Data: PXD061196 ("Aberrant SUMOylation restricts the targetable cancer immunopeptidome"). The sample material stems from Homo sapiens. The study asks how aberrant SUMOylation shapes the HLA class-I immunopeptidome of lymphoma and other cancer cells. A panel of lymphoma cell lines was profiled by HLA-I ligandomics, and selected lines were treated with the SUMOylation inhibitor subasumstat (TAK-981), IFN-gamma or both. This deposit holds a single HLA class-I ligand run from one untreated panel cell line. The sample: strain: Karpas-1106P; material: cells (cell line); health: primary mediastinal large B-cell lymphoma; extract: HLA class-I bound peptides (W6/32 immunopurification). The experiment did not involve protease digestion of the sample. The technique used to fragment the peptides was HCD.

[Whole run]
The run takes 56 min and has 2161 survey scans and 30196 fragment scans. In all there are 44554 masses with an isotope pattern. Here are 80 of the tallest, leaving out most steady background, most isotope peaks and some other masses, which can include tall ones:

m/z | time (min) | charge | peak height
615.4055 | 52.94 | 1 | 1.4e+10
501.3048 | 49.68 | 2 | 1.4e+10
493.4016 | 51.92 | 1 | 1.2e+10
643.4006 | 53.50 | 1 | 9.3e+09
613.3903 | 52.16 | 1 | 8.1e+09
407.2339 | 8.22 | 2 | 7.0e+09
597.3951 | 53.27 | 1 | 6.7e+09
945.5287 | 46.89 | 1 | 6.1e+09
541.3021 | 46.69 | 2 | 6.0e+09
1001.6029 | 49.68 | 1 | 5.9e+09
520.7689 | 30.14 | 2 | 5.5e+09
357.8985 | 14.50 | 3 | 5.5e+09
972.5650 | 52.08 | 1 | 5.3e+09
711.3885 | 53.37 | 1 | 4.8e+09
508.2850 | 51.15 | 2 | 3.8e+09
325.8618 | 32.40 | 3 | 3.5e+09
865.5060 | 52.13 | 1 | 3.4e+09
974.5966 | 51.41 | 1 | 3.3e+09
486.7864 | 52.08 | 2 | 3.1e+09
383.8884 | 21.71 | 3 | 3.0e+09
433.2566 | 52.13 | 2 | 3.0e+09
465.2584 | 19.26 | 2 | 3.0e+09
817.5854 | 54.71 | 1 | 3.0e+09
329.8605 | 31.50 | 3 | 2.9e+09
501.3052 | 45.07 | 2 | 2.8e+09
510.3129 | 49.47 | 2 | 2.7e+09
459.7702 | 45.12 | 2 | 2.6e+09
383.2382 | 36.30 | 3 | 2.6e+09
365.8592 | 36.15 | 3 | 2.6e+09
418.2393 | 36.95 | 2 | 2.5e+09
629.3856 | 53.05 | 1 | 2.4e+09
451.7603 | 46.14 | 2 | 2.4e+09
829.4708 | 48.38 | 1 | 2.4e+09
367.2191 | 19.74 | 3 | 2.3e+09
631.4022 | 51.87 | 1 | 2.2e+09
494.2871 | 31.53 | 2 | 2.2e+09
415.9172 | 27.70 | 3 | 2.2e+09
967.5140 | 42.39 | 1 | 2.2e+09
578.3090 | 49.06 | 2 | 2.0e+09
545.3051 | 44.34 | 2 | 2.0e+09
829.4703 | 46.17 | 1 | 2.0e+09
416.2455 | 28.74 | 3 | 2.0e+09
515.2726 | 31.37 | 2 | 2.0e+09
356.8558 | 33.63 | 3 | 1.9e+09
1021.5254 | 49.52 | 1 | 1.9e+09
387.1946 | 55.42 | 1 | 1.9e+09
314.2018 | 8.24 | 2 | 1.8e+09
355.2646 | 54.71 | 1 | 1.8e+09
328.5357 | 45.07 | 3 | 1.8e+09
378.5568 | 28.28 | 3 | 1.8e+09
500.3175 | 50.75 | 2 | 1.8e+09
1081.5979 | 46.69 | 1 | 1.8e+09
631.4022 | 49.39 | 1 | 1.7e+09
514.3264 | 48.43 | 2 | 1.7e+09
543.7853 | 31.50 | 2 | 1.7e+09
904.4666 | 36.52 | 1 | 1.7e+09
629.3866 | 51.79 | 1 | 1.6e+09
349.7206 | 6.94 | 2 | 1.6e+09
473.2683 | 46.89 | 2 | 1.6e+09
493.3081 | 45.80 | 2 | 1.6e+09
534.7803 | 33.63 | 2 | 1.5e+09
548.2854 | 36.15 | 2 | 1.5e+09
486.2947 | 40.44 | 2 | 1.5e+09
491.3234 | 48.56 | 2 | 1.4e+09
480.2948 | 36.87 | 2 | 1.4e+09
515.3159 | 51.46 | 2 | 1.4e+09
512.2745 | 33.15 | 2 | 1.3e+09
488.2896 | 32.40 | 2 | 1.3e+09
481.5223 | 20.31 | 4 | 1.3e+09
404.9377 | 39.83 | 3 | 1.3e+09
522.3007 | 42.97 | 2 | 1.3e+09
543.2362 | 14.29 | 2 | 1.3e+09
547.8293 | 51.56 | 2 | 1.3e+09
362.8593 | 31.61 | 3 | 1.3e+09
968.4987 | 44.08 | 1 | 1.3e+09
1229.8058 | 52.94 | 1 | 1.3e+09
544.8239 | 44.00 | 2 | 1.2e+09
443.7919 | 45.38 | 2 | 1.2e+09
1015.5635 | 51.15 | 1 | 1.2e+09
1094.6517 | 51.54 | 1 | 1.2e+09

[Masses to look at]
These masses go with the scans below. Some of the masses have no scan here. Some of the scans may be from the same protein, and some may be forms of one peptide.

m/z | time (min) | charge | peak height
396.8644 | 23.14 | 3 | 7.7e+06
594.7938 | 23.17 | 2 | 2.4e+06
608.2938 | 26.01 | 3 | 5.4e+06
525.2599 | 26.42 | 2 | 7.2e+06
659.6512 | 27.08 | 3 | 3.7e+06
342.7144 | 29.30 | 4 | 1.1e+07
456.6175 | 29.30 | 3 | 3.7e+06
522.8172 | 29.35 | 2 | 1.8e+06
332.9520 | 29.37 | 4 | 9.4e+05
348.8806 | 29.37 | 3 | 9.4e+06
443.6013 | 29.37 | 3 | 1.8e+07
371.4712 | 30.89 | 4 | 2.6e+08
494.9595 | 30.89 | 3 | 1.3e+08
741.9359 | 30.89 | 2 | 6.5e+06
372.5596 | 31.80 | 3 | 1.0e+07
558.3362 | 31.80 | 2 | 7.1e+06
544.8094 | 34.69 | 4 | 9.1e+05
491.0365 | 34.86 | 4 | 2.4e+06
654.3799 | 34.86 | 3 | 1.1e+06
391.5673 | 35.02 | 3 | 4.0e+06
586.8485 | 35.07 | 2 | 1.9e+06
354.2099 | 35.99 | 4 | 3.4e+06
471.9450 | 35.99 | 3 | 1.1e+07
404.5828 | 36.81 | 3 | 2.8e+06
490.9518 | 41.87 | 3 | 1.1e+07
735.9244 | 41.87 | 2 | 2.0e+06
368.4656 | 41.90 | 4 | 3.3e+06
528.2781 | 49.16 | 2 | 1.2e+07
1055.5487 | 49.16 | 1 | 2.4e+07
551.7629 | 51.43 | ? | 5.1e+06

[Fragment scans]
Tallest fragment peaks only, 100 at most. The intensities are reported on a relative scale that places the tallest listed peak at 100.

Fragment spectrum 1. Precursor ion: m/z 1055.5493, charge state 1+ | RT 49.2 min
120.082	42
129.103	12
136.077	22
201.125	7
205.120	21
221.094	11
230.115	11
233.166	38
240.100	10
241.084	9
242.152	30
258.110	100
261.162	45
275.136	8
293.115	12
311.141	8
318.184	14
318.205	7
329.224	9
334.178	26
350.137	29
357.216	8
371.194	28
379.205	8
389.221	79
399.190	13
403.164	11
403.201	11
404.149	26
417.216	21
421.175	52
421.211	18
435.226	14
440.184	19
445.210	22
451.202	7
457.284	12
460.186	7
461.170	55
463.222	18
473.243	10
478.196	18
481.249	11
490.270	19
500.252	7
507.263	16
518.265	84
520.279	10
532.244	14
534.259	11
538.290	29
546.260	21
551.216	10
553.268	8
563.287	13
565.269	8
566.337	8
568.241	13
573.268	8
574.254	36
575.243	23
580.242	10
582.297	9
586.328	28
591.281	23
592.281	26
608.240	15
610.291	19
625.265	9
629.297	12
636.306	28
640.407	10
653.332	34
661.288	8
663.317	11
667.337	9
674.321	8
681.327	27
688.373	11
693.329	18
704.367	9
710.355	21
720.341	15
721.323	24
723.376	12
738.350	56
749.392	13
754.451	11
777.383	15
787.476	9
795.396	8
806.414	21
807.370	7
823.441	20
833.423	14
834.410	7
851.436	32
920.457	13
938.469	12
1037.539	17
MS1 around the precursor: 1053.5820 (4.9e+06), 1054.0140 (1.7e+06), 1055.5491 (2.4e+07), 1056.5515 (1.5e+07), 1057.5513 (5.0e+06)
Peak assignments:
518.265  b4
389.221  b3
738.350  b6
421.175  int(QEY)
261.162  b2
120.082  F immonium
233.166  a2
653.332  a5
851.436  b7
350.137  int(EYG)
538.290  y5
371.194  int(LQE)
681.327  b5
334.178  int(YGL)
721.323  b6-NH3
136.077  Y immonium
205.120  y2
710.355  a6
823.441  a7
490.270  a4
421.211  int(YGLS)
463.222  int(EYGL)
478.196  int(QEYG)
1037.539  precursor-H2O
720.341  b6-H2O
777.383  y7-H2O
833.423  b7-H2O
920.457  b8-H2O
938.469  b8
663.317  b5-H2O
534.259  int(LQEY)
403.164  int(QEY-H2O)
520.279  y5-H2O
667.337  y6
795.396  y7
357.216  y4-H2O
318.205  y3
500.252  b4-H2O
834.410  b7-NH3
Rank 1: FLQEYGLSV
Probability: 99%
Close rivals: none found
Source protein: NEDD8-activating enzyme E1 regulatory subunit (NAE1, Q13564)

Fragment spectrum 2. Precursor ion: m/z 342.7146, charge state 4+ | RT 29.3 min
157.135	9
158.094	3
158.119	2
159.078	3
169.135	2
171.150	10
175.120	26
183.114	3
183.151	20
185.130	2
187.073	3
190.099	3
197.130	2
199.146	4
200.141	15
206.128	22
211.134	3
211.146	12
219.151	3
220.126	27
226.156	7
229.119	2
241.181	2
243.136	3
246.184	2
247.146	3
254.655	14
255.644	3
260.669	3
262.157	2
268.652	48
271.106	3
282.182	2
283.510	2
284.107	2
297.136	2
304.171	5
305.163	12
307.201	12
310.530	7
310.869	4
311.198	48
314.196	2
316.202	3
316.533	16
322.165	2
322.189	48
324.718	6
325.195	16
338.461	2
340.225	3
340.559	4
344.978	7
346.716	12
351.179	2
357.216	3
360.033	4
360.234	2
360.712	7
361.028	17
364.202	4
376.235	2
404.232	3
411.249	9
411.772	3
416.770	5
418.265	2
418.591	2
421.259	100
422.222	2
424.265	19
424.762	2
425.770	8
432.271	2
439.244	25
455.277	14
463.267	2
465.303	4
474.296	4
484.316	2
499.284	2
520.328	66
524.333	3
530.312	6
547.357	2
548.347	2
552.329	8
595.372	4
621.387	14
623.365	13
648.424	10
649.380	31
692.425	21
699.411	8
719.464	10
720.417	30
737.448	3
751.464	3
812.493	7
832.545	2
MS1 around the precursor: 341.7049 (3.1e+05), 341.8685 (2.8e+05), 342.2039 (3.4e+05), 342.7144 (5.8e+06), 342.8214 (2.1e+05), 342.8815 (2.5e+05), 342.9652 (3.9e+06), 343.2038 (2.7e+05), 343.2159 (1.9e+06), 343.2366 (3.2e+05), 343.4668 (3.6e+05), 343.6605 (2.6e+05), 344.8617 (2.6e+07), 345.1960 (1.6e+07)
Peak assignments:
421.259  y3
520.328  y4
268.652  b6^2+
322.189  y2
649.380  b7
720.417  b8
220.126  b5^2+
175.120  y1
439.244  b5
692.425  a8
183.151  int(PL-CO)
424.265  y12^3+
316.533  b10^3+
325.195  b7^2+
200.141  int(AK)
621.387  a7
211.146  int(PL)
305.163  y2-NH3
719.464  y6
648.424  y5
171.150  int(VV-CO)
411.249  a5
157.135  int(LA-CO)
360.712  b8^2+
324.718  y5^2+
199.146  int(VV)
474.296  b10^2+
465.303  y8^2+
158.094  y1-NH3
260.669  y4^2+
247.146  int(VF)
316.202  y5-NH3^2+
219.151  int(VF-CO)
211.134  y3^2+
404.232  y3-NH3
424.762  b9^2+
360.234  y6^2+
283.510  b9^3+
832.545  y7
351.179  b4-NH3
338.461  precursor-NH3^4+
422.222  b5-NH3
282.182  int(APL)
185.130  int(LA)
Rank 1: PGRGAPLAKVVFR
Probability: 99%
Close rivals: none found
Source protein: Large ribosomal subunit protein uL2 (RPL8, P62917)

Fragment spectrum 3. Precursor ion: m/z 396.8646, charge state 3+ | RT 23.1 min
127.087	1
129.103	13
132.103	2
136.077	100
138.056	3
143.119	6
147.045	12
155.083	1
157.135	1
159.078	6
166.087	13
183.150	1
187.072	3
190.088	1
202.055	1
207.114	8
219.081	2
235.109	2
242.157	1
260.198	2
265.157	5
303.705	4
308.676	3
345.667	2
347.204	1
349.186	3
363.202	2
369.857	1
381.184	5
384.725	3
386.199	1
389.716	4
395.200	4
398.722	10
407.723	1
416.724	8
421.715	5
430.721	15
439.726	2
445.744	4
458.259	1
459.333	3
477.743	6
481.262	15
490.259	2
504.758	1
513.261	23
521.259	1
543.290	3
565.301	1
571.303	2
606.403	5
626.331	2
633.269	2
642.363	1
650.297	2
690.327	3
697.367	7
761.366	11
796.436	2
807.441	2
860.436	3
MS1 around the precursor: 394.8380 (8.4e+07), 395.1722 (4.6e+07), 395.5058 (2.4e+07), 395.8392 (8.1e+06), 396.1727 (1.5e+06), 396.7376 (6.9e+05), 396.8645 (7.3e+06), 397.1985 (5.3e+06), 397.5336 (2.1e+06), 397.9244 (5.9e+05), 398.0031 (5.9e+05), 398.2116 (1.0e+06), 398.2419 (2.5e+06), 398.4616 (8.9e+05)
Peak assignments:
136.077  Y immonium
513.261  y8^2+
481.262  y8-CH4SO^2+
166.087  y1
207.114  a2
477.743  y7^2+
265.157  y2
445.744  y7-CH4SO^2+
860.436  b7-CH4SO
543.290  int(EREK)
235.109  b2
807.441  y6
219.081  int(AM(+15.99))
Rank 1: YAM(+15.99)EREKVF
Probability: 99%
Close rivals: none found
Source protein: Thyroid receptor-interacting protein 11 (TRIP11, Q15643)

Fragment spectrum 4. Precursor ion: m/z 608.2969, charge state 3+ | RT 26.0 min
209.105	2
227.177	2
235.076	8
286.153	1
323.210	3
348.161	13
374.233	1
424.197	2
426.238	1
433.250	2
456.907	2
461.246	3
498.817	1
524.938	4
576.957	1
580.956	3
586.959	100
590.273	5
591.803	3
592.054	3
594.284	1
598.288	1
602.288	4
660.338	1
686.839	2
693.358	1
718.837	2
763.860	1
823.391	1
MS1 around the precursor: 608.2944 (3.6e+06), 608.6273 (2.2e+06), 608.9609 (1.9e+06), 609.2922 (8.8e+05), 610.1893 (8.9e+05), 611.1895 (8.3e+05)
Peak assignments:
586.959  precursor-CH4SO^3+
602.288  precursor-H2O^3+
718.837  y13^2+
763.860  b13-NH3^2+
660.338  b6
Rank 1: (+42.01)-STRSVSSSSYRRM(+15.99)FGG
Probability: 60%
Close rivals: none found
Source protein: Vimentin (VIM, P08670), if the peptide is right

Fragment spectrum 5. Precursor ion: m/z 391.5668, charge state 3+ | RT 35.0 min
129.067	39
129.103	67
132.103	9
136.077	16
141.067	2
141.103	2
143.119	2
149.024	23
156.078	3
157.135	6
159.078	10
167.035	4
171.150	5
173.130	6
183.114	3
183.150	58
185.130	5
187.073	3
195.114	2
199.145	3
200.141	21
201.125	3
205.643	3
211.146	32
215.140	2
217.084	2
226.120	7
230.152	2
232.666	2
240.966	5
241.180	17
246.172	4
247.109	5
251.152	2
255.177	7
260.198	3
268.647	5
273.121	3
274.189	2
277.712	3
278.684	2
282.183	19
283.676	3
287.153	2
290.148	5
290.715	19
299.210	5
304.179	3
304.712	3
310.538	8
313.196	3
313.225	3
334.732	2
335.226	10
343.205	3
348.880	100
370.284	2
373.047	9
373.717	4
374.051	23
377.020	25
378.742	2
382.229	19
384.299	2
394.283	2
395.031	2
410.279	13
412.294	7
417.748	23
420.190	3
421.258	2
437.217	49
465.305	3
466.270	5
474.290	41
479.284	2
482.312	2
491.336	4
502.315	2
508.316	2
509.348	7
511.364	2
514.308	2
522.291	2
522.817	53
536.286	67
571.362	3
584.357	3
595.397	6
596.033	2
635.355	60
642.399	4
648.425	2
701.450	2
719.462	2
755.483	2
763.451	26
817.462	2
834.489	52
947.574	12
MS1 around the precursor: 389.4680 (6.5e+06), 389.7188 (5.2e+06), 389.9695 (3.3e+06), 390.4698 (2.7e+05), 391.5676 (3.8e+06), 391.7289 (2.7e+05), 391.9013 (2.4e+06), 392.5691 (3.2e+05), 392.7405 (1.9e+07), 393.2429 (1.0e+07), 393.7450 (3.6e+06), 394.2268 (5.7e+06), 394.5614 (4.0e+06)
Peak assignments:
348.880  y9^3+
536.286  y4
635.355  y5
183.150  int(PL-CO)
522.817  y9^2+
834.489  y7
437.217  y3
474.290  y8^2+
129.067  b2
211.146  int(PL)
763.451  y6
417.748  y7^2+
200.141  int(AK)
282.183  int(APL)
382.229  y6^2+
410.279  int(PLAK)
947.574  y8
226.120  b3
412.294  int(LAKV)
509.348  int(PLAKV)
157.135  int(LA-CO)
171.150  int(VV-CO)
268.647  y4^2+
290.148  y2
185.130  int(LA)
299.210  int(AKV)
373.717  y6-NH3^2+
420.190  y3-NH3
313.225  int(LAK)
304.179  int(FR)
273.121  y2-NH3
199.145  int(VV)
817.462  y7-NH3
502.315  int(VVFR)
514.308  y9-NH3^2+
Rank 1: GAPLAKVVFRD
Probability: 99%
Close rivals: none found
Source protein: Large ribosomal subunit protein uL2 (RPL8, P62917)

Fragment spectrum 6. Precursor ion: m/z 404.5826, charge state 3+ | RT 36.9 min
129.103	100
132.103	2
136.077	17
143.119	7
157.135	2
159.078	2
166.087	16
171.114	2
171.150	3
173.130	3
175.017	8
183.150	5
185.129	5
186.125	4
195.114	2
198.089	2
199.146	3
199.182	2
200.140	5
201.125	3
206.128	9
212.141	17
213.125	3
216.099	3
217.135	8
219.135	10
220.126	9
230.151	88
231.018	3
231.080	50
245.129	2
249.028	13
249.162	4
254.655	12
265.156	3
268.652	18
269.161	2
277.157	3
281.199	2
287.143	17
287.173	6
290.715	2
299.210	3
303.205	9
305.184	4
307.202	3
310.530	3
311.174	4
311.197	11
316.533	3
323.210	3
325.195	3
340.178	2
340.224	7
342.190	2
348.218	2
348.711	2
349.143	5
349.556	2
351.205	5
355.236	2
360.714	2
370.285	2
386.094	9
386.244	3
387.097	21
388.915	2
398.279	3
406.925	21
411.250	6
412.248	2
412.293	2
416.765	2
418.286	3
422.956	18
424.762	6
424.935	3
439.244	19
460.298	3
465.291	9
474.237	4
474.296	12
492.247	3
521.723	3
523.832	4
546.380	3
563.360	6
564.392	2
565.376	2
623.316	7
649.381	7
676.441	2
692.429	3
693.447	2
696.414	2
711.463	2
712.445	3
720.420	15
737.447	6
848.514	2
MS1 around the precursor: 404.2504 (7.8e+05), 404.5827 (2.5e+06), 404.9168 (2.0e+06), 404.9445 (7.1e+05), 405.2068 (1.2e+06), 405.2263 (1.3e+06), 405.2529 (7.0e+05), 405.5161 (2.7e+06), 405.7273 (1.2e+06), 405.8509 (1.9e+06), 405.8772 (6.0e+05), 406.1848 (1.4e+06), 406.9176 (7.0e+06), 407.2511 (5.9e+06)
Relative to scan 2, the neutral mass is about 156.10 Da lighter. The peaks in common include that scan's b5^2+, b6^2+, b7, b7^2+, b8, b8^2+, b9^2+ and b10^2+. Shifted by that mass: scan 2's y2 to 166.087 (y1 here), y3 to 265.156 (y2 here), y6 to 563.360 (y5 here), y7 to 676.441 (y6 here).
Peak assignments:
439.244  b5
268.652  b6^2+
166.087  y1
720.420  b8
474.296  b10^2+
220.126  b5^2+
465.291  b10-H2O^2+
649.381  b7
411.250  a5
563.360  y5
424.762  b9^2+
523.832  b11^2+
265.156  y2
692.429  a8
325.195  b7^2+
848.514  b9
360.714  b8^2+
676.441  y6
Rank 1: PGRGAPLAKVVF
Probability: 99%
Close rivals: none found
Source protein: Large ribosomal subunit protein uL2 (RPL8, P62917)

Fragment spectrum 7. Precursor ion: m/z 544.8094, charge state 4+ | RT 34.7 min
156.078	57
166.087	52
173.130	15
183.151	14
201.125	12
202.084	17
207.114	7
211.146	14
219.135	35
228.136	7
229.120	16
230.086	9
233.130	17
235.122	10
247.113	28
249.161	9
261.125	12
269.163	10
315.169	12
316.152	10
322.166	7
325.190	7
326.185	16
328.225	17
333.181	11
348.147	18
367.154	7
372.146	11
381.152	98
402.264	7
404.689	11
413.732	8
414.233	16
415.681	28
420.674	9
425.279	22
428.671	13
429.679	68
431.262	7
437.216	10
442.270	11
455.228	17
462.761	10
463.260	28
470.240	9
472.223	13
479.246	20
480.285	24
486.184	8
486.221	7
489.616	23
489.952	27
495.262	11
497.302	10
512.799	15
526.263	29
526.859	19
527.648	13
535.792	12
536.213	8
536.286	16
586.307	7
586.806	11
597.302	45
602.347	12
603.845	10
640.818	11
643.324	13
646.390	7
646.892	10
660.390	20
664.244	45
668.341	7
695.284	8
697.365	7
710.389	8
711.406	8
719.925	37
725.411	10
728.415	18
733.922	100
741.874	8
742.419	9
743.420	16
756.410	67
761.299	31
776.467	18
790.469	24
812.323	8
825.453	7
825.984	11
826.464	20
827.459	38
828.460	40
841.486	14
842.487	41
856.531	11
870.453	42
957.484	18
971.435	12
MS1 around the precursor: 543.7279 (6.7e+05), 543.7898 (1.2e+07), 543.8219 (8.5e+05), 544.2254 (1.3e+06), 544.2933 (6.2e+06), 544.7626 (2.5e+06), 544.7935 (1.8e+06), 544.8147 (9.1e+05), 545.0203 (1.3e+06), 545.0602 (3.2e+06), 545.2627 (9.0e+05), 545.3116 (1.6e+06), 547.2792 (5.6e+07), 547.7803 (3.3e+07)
Peak assignments:
733.922  b11^2+
156.078  y1
597.302  y6
526.263  y5
489.952  b11^3+ iso1
790.469  b12^2+
480.285  b7-NH3^2+
489.616  b11^3+
660.390  b10^2+
233.130  a2
455.228  y4
326.185  y3
261.125  b2
825.984  b13^2+
269.163  y2
725.411  b11-NH3^2+
437.216  y4-H2O
603.845  b9^2+
710.389  y7
Rank 1: PYRFKKRTELFIAAEGIH
Probability: 99%
Close rivals: none found
Source protein: Large ribosomal subunit protein uL2 (RPL8, P62917)

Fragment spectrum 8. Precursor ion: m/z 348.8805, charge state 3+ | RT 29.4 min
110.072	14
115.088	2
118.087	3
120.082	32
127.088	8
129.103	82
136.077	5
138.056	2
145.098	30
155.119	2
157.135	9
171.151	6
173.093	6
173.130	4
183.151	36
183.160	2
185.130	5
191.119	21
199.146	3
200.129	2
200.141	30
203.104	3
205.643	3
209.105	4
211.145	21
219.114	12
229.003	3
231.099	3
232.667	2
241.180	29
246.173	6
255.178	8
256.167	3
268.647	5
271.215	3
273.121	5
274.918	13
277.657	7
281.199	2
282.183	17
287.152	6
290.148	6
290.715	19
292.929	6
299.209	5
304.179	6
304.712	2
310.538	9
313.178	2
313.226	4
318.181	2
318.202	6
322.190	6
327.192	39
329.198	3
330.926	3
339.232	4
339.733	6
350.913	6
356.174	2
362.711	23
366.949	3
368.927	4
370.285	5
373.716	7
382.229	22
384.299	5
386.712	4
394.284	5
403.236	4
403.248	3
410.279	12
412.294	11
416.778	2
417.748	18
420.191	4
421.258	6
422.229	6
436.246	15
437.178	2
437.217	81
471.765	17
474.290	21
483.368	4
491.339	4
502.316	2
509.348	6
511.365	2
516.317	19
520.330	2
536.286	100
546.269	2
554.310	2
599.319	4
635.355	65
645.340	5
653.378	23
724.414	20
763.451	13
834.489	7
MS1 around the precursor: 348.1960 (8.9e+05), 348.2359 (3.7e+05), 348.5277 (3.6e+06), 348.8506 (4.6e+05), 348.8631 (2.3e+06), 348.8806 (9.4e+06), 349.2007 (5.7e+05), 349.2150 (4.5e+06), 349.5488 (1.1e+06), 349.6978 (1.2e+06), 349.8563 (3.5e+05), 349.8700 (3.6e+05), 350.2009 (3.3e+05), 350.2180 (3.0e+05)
Against scan 5, the neutral mass is about 128.06 Da lighter. Recurring here: that scan's y4, y4^2+, y5, y6, y6^2+, y7, y7^2+ and y8^2+.
Peak assignments:
536.286  y4
437.217  y3
635.355  y5
183.151  a2
120.082  F immonium
200.141  int(AK)
382.229  y6^2+
211.145  b2
474.290  y8^2+
417.748  y7^2+
282.183  b3
763.451  y6
410.279  b4
219.114  y3^2+
412.294  int(LAKV)
157.135  int(LA-CO)
255.178  b5^2+
834.489  y7
373.716  y6-NH3^2+
509.348  b5
304.179  int(FR)
171.151  int(VV-CO)
290.148  y2
246.173  b5-H2O^2+
268.647  y4^2+
299.209  int(AKV)
185.130  int(LA)
273.121  y2-NH3
313.226  int(LAK)
420.191  y3-NH3
491.339  b5-H2O
205.643  b4^2+
403.248  int(VFR)
199.146  int(VV)
502.316  int(VVFR)
304.712  b6^2+
318.181  y5^2+
Rank 1: PLAKVVFRD
Probability: 99%
Close rivals: none found
Source protein: Large ribosomal subunit protein uL2 (RPL8, P62917)

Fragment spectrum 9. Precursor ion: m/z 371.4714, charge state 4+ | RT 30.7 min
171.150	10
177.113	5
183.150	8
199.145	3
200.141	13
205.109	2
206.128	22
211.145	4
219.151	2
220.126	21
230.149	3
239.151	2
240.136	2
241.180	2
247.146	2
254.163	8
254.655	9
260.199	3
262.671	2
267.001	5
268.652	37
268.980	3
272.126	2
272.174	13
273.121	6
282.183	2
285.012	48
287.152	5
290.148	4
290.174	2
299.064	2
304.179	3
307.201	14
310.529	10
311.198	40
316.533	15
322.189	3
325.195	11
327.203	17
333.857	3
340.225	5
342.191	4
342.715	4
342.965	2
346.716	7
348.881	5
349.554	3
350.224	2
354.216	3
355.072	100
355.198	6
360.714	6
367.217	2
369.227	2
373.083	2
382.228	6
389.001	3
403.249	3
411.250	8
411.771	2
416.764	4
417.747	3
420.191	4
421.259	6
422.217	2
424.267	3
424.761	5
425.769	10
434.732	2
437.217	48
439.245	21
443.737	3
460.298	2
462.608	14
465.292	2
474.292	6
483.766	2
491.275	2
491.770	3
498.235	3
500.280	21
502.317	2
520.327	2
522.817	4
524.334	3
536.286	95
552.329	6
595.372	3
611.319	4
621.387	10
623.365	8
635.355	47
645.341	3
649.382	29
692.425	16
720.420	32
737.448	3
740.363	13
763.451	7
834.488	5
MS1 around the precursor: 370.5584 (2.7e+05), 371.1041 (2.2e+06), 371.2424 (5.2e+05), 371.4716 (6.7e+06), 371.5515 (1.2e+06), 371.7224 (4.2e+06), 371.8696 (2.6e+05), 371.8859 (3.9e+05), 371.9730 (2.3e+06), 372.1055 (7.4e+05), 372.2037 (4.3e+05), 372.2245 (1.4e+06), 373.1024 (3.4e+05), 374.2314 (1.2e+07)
Against scan 2, this peptide measures about 115.03 Da heavier. The peaks in common include scan 2's b6^2+, b7, b7^2+, b8, b8^2+, b9^2+, b10^2+ and b10^3+. Moved by the same mass: scan 2's y1 to 290.148 (y2 here), y2 to 437.217 (y3 here), y3 to 536.286 (y4 here), y4 to 635.355 (y5 here), y5 to 763.451 (y6 here).
Peak assignments:
536.286  y4
437.217  y3
635.355  y5
268.652  b6^2+
720.420  b8
649.382  b7
439.245  b5
220.126  b5^2+
692.425  a8
316.533  b10^3+
462.608  y13^3+
200.141  int(AK)
325.195  b7^2+
171.150  int(VV-CO)
621.387  a7
183.150  int(PL-CO)
411.250  a5
763.451  y6
360.714  b8^2+
474.292  b10^2+
382.228  y6^2+
273.121  y2-NH3
348.881  y9^3+
424.761  b9^2+
834.488  y7
211.145  int(PL)
342.191  int(GRGA)
420.191  y3-NH3
290.148  y2
522.817  y9^2+
199.145  int(VV)
304.179  int(FR)
417.747  y7^2+
349.554  b11^3+
403.249  int(VFR)
282.183  int(APL)
219.151  int(VF-CO)
502.317  int(VVFR)
367.217  precursor-NH3^4+
247.146  int(VF)
422.217  b5-NH3
465.292  b10-H2O^2+
Rank 1: PGRGAPLAKVVFRD
Probability: 99%
Close rivals: none found
Source protein: Large ribosomal subunit protein uL2 (RPL8, P62917)

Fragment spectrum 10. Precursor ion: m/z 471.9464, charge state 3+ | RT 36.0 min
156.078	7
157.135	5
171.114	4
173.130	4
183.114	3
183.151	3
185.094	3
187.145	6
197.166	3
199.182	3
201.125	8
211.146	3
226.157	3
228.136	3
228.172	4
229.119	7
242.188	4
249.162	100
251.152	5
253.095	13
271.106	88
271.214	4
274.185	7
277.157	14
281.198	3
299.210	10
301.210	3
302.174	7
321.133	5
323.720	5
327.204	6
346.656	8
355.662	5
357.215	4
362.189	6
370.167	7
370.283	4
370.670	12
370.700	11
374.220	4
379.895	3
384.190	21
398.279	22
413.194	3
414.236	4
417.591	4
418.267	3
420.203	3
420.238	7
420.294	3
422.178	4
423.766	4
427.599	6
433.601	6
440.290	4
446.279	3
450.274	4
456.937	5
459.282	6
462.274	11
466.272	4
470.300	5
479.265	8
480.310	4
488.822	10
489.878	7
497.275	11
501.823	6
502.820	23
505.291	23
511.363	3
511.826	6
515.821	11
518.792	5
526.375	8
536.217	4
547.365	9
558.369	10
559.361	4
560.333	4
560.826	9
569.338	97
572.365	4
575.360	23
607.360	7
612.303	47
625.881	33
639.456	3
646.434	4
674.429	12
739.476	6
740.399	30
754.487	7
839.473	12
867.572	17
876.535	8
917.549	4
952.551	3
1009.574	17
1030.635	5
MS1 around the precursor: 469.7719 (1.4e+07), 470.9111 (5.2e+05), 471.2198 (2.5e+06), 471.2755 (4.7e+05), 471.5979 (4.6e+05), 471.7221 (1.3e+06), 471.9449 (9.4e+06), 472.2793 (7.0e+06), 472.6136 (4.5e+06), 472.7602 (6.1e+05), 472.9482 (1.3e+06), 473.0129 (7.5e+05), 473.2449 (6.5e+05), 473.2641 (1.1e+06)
Peak assignments:
249.162  a2
569.338  y10^2+
271.106  y2
612.303  y5
625.881  y11^2+
740.399  y6
505.291  y9^2+
575.360  b5
398.279  int(KGIV)
384.190  y3
1009.574  y9
277.157  b2
253.095  y2-H2O
674.429  b6
839.473  y7
515.821  b9^2+
497.275  y4
462.274  b4
370.700  y6^2+
299.210  int(IKG)
547.365  a5
560.826  y10-NH3^2+
479.265  y4-H2O
201.125  int(DI-CO)
420.238  y7^2+
229.119  int(DI)
459.282  b8^2+
362.189  y6-NH3^2+
470.300  int(KDII)
1030.635  b9
251.152  int(IH)
560.333  y10-H2O^2+
242.188  int(IK)
228.172  int(VK)
450.274  b8-H2O^2+
171.114  int(GI)
646.434  a6
917.549  b8
466.272  precursor-NH3^3+
417.591  y11^3+
572.365  b10^2+
357.215  int(KDI)
379.895  y10^3+
952.551  y8
Rank 1: YIKGIVKDIIHD
Probability: 99%
Close rivals: none found
Source protein: Large ribosomal subunit protein uL2 (RPL8, P62917)

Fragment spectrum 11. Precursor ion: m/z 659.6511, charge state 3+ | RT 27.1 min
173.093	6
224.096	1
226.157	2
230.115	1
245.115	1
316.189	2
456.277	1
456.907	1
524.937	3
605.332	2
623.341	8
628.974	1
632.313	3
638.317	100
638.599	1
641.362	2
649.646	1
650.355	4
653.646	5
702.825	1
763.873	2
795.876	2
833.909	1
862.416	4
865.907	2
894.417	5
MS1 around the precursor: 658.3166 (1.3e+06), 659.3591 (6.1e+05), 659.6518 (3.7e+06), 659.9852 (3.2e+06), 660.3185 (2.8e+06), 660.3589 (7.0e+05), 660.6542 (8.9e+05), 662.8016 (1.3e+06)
Peak assignments:
638.317  precursor-CH4SO^3+
173.093  y2
653.646  precursor-H2O^3+
894.417  b16-NH3^2+
795.876  y15^2+
763.873  y15-CH4SO^2+
865.907  b15-NH3^2+
230.115  y3
702.825  y13^2+
Rank 1: (+42.01)-STRSVSSSSYRRM(+15.99)FGGPG
Probability: 60%
Close rivals: none found
Source protein: Vimentin (VIM, P08670), if the peptide is right

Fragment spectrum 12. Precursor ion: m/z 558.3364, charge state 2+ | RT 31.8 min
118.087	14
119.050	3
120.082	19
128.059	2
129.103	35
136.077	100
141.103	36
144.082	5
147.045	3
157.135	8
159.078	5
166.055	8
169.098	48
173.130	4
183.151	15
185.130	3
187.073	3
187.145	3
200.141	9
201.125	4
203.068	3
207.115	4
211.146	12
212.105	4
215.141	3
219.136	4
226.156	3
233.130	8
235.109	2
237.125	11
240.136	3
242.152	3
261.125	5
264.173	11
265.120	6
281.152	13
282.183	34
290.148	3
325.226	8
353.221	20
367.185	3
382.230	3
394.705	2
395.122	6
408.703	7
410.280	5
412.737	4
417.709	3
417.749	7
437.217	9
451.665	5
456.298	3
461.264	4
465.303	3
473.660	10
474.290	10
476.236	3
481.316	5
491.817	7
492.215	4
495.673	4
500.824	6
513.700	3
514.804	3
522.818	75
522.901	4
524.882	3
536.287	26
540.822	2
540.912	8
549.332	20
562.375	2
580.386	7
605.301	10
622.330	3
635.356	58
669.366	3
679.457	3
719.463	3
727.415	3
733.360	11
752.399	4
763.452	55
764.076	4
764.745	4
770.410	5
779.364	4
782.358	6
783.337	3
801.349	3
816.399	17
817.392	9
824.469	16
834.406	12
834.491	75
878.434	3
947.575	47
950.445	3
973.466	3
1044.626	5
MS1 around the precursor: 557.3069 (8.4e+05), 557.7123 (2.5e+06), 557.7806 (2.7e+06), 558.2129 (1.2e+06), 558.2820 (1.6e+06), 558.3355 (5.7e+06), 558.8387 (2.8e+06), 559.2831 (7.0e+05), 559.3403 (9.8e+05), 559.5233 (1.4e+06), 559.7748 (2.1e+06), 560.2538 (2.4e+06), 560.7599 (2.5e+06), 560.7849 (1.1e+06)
Compared with scan 5, the neutral mass is about 57.02 Da lighter. The peaks in common include that scan's y5, y6, y6^2+, y7, y7^2+, y8, y8^2+ and y9^2+. Shifted by that mass: scan 5's b3 to 169.098 (b2 here).
Peak assignments:
834.491  y7
522.818  y9^2+
635.356  y5
763.452  y6
169.098  b2
947.575  y8
141.103  a2
282.183  b3
536.287  y4
549.332  precursor-H2O^2+
353.221  b4
120.082  F immonium
183.151  int(PL-CO)
211.146  int(PL)
264.173  b3-H2O
474.290  y8^2+
200.141  int(AK)
437.217  y3
157.135  int(LA-CO)
325.226  a4
417.749  y7^2+
491.817  b9^2+
580.386  b6
481.316  b5
410.280  int(PLAK)
1044.626  y9
382.230  y6^2+
185.130  int(LA)
290.148  y2
679.457  b7
562.375  b6-H2O
Rank 1: APLAKVVFRD
Probability: 99%
Close rivals: none found
Source protein: Large ribosomal subunit protein uL2 (RPL8, P62917)

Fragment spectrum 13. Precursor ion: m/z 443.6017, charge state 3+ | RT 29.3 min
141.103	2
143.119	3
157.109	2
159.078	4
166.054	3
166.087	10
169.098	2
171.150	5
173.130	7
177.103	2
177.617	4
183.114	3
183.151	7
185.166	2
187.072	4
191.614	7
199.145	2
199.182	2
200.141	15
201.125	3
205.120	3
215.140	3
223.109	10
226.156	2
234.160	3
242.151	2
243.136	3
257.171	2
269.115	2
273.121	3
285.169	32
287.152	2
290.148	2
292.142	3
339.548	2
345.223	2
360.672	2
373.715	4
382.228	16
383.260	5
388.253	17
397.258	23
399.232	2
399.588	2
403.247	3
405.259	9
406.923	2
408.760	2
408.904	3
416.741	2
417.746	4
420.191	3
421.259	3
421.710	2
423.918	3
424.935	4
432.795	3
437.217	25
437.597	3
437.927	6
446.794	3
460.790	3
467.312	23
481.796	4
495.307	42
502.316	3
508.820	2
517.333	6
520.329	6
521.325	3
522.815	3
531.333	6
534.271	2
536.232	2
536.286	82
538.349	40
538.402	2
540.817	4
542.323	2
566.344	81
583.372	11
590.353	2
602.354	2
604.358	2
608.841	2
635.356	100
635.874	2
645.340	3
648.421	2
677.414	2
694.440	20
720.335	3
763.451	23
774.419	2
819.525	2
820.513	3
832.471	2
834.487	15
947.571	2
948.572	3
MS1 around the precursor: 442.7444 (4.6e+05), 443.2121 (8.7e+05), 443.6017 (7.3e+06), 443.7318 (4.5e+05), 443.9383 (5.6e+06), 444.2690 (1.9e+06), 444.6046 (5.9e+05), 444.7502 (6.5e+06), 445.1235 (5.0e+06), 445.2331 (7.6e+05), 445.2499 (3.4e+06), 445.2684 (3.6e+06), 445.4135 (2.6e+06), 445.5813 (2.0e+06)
Compared with scan 9, this peptide measures about 154.07 Da lighter. Recurring here: that scan's y3, y4, y5, y6, y6^2+, y7, y7^2+ and y9^2+. Shifted by that mass, divided by the ion's charge: that scan's b5 to 285.169 (b3 here), b6^2+ to 191.614 (b4^2+ here), b7 to 495.307 (b5 here), b8 to 566.344 (b6 here), b10^2+ to 397.258 (b8^2+ here).
Peak assignments:
635.356  y5
536.286  y4
566.344  b6
495.307  b5
538.349  a6
285.169  b3
437.217  y3
467.312  a5
763.451  y6
397.258  b8^2+
694.440  b7
388.253  b8-H2O^2+
382.228  y6^2+
200.141  int(AK)
834.487  y7
191.614  b4^2+
520.329  b10^2+
437.927  precursor-NH3^3+
171.150  int(VV-CO)
373.715  y6-NH3^2+
417.746  y7^2+
502.316  int(VVFR)
403.247  int(VFR)
437.597  precursor-H2O^3+
420.191  y3-NH3
522.815  y9^2+
446.794  b9^2+
273.121  y2-NH3
677.414  b7-NH3
199.145  int(VV)
290.148  y2
947.571  y8
169.098  int(AP)
257.171  a3
141.103  int(AP-CO)
Rank 1: RGAPLAKVVFRD
Probability: 99%
Close rivals: none found
Source protein: Large ribosomal subunit protein uL2 (RPL8, P62917)

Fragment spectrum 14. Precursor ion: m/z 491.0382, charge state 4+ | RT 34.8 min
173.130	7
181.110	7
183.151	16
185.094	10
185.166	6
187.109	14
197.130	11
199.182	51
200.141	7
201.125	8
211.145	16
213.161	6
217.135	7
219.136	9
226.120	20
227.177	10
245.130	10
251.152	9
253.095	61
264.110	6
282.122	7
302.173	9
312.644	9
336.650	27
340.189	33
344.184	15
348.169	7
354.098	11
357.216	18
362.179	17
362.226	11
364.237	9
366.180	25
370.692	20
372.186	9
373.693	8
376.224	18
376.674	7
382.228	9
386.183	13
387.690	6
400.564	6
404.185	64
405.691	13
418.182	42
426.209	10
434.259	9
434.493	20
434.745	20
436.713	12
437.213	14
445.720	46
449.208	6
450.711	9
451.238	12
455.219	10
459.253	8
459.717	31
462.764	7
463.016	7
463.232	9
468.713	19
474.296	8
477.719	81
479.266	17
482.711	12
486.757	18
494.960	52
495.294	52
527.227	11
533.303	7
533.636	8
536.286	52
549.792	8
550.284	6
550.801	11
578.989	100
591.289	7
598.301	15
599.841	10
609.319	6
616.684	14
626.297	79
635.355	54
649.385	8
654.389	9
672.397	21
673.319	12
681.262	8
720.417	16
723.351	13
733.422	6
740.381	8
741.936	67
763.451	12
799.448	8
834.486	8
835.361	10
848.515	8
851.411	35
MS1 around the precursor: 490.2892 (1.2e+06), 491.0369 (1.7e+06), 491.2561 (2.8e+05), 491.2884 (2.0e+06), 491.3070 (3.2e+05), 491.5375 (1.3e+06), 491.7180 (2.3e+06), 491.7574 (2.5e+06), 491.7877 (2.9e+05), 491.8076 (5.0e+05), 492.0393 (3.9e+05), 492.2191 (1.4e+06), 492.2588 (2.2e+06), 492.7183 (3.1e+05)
Compared with scan 9, the neutral mass is about 478.27 Da heavier. The peaks in common include that scan's y3, y4, y5, y6, y6^2+ and y7. Moved by the same mass, divided by the ion's charge: that scan's b5^2+ to 459.253 (b9^2+ here), b8^2+ to 599.841 (b12^2+ here).
Peak assignments:
578.989  y16^3+
741.936  y14^2+
635.355  y5
495.294  y14^3+ iso1
536.286  y4
494.960  y14^3+
199.182  a2
366.180  int(IHD)
434.493  y16^4+
226.120  int(GAP)
434.745  y16^4+ iso1
479.266  b4
437.213  y3
616.684  y17^3+
763.451  y6
426.209  int(DPGR)
227.177  b2
599.841  b12^2+
463.232  int(IHDP)
364.237  b3
382.228  y6^2+
834.486  y7
799.448  y15^2+
533.636  y15^3+ iso1
474.296  y8^2+
459.253  b9^2+
463.016  y17^4+ iso1
533.303  y15^3+
462.764  y17^4+
733.422  y14-NH3^2+
Rank 1: IIHDPGRGAPLAKVVFRD
Probability: 99%
Close rivals: none found
Source protein: Large ribosomal subunit protein uL2 (RPL8, P62917)

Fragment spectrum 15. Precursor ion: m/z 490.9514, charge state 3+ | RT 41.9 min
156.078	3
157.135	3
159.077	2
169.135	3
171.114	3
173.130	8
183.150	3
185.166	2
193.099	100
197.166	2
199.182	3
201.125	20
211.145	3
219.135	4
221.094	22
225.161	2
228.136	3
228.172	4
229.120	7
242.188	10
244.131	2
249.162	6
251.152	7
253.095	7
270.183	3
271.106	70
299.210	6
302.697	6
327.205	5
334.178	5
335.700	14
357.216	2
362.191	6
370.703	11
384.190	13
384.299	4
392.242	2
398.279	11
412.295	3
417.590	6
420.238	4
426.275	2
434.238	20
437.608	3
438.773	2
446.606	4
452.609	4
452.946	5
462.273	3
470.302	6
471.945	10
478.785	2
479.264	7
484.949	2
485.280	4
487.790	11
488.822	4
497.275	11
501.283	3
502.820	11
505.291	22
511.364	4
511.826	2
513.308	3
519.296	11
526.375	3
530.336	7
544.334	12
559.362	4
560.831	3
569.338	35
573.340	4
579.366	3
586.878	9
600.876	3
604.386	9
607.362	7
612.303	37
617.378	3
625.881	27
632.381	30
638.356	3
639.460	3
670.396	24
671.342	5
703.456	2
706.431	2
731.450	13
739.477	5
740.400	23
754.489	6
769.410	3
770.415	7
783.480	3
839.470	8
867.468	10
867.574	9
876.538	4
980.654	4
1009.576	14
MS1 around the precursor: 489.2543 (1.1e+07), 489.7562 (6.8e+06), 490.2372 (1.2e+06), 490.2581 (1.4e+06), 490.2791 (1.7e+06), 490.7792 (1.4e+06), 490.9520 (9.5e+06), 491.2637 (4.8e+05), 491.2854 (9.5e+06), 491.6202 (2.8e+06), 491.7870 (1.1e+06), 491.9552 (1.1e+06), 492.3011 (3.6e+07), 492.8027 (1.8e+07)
Relative to scan 10, this peptide measures about 57.01 Da heavier. Shared peaks include that scan's y6^2+, y7, y7^2+, y9, y9^2+, y10^2+, y11^2+ and y11^3+. Shifted by that mass, divided by the ion's charge: that scan's b2 to 334.178 (b3 here), b4 to 519.296 (b5 here), b5 to 632.381 (b6 here), b6 to 731.450 (b7 here), b8^2+ to 487.790 (b9^2+ here).
Peak assignments:
193.099  a2
271.106  y2
612.303  y5
569.338  y10^2+
632.381  b6
625.881  y11^2+
740.400  y6
221.094  b2
505.291  y9^2+
201.125  int(DI-CO)
1009.576  y9
731.450  b7
384.190  y3
544.334  b10^2+
398.279  int(KGIV)
370.703  y6^2+
519.296  b5
497.275  y4
487.790  b9^2+
471.945  y12^3+
242.188  int(IK)
604.386  a6
839.470  y7
253.095  y2-H2O
479.264  y4-H2O
229.120  int(DI)
251.152  int(IH)
470.302  int(KDII)
299.210  int(IKG)
417.590  y11^3+
362.191  y6-NH3^2+
334.178  b3
228.172  int(VK)
420.238  y7^2+
485.280  precursor-NH3^3+
171.114  int(GI)
462.273  b4
600.876  b11^2+
560.831  y10-NH3^2+
270.183  int(GIV)
501.283  b5-H2O
412.295  int(IKGI)
357.216  int(KDI)
484.949  precursor-H2O^3+
478.785  b9-H2O^2+
244.131  int(KD)
703.456  a7
Rank 1: GYIKGIVKDIIHD
Probability: 99%
Close rivals: none found
Source protein: Large ribosomal subunit protein uL2 (RPL8, P62917)

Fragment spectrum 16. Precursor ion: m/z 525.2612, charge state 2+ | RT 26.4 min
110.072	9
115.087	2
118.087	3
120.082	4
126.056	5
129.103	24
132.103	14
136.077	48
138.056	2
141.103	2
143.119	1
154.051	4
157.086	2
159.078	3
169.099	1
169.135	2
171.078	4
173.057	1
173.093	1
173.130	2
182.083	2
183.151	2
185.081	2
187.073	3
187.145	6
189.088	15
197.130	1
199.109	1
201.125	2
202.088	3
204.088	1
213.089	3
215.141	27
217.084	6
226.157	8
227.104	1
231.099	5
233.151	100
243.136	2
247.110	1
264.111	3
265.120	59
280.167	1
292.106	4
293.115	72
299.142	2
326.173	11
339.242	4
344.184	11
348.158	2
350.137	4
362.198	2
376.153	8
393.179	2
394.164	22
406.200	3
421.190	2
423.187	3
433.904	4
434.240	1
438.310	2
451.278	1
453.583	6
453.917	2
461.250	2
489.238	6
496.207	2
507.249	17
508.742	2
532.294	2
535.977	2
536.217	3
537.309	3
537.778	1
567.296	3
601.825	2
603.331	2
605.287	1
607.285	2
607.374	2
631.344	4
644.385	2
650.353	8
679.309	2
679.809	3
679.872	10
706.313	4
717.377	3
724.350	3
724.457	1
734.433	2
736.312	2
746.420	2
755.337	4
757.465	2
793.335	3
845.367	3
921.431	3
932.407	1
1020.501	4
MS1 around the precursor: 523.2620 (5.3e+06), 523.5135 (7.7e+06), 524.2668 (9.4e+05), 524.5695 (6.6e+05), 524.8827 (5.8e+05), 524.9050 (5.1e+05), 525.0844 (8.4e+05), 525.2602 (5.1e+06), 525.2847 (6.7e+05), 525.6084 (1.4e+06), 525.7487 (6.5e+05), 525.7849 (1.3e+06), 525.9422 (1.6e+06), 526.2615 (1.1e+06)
Peak assignments: -
Rank 1: none found

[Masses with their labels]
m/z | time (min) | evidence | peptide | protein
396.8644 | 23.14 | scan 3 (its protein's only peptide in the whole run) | YAM(+15.99)EREKVF | TRIP11 (rests on one peptide)
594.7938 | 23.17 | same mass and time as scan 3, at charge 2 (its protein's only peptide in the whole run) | YAM(+15.99)EREKVF | TRIP11 (rests on one peptide)
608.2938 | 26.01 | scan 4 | (+42.01)-STRSVSSSSYRRM(+15.99)FGG (uncertain) | VIM, if the peptide is right
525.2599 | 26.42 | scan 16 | unlabelled | -
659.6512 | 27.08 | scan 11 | (+42.01)-STRSVSSSSYRRM(+15.99)FGGPG (uncertain) | VIM, if the peptide is right
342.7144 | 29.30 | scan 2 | PGRGAPLAKVVFR | RPL8
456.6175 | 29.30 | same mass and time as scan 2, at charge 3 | PGRGAPLAKVVFR | RPL8
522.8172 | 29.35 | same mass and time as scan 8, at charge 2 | PLAKVVFRD | RPL8
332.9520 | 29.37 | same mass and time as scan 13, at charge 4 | RGAPLAKVVFRD | RPL8
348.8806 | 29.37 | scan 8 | PLAKVVFRD | RPL8
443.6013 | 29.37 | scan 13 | RGAPLAKVVFRD | RPL8
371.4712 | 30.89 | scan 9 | PGRGAPLAKVVFRD | RPL8
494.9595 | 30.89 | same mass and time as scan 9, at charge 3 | PGRGAPLAKVVFRD | RPL8
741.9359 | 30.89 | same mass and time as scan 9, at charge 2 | PGRGAPLAKVVFRD | RPL8
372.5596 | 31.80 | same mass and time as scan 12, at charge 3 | APLAKVVFRD | RPL8
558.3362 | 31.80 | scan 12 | APLAKVVFRD | RPL8
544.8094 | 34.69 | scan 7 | PYRFKKRTELFIAAEGIH | RPL8
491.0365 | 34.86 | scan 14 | IIHDPGRGAPLAKVVFRD | RPL8
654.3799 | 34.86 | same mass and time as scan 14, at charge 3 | IIHDPGRGAPLAKVVFRD | RPL8
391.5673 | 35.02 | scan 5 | GAPLAKVVFRD | RPL8
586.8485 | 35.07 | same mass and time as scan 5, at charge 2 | GAPLAKVVFRD | RPL8
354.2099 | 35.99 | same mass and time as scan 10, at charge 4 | YIKGIVKDIIHD | RPL8
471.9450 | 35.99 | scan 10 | YIKGIVKDIIHD | RPL8
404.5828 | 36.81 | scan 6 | PGRGAPLAKVVF | RPL8
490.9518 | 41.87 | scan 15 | GYIKGIVKDIIHD | RPL8
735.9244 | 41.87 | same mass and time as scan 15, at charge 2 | GYIKGIVKDIIHD | RPL8
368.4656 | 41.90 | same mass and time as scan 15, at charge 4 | GYIKGIVKDIIHD | RPL8
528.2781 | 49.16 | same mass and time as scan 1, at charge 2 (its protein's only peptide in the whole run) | FLQEYGLSV | NAE1 (rests on one peptide)
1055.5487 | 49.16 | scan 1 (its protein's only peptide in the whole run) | FLQEYGLSV | NAE1 (rests on one peptide)
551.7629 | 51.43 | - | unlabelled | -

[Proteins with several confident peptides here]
- Scans 2, 5, 6, 7, 8, 9, 10, 12, 13, 14 and 15: 11 peptides of Large ribosomal subunit protein uL2 (RPL8, P62917). These scans cover residues 39-83 of its 257 residues.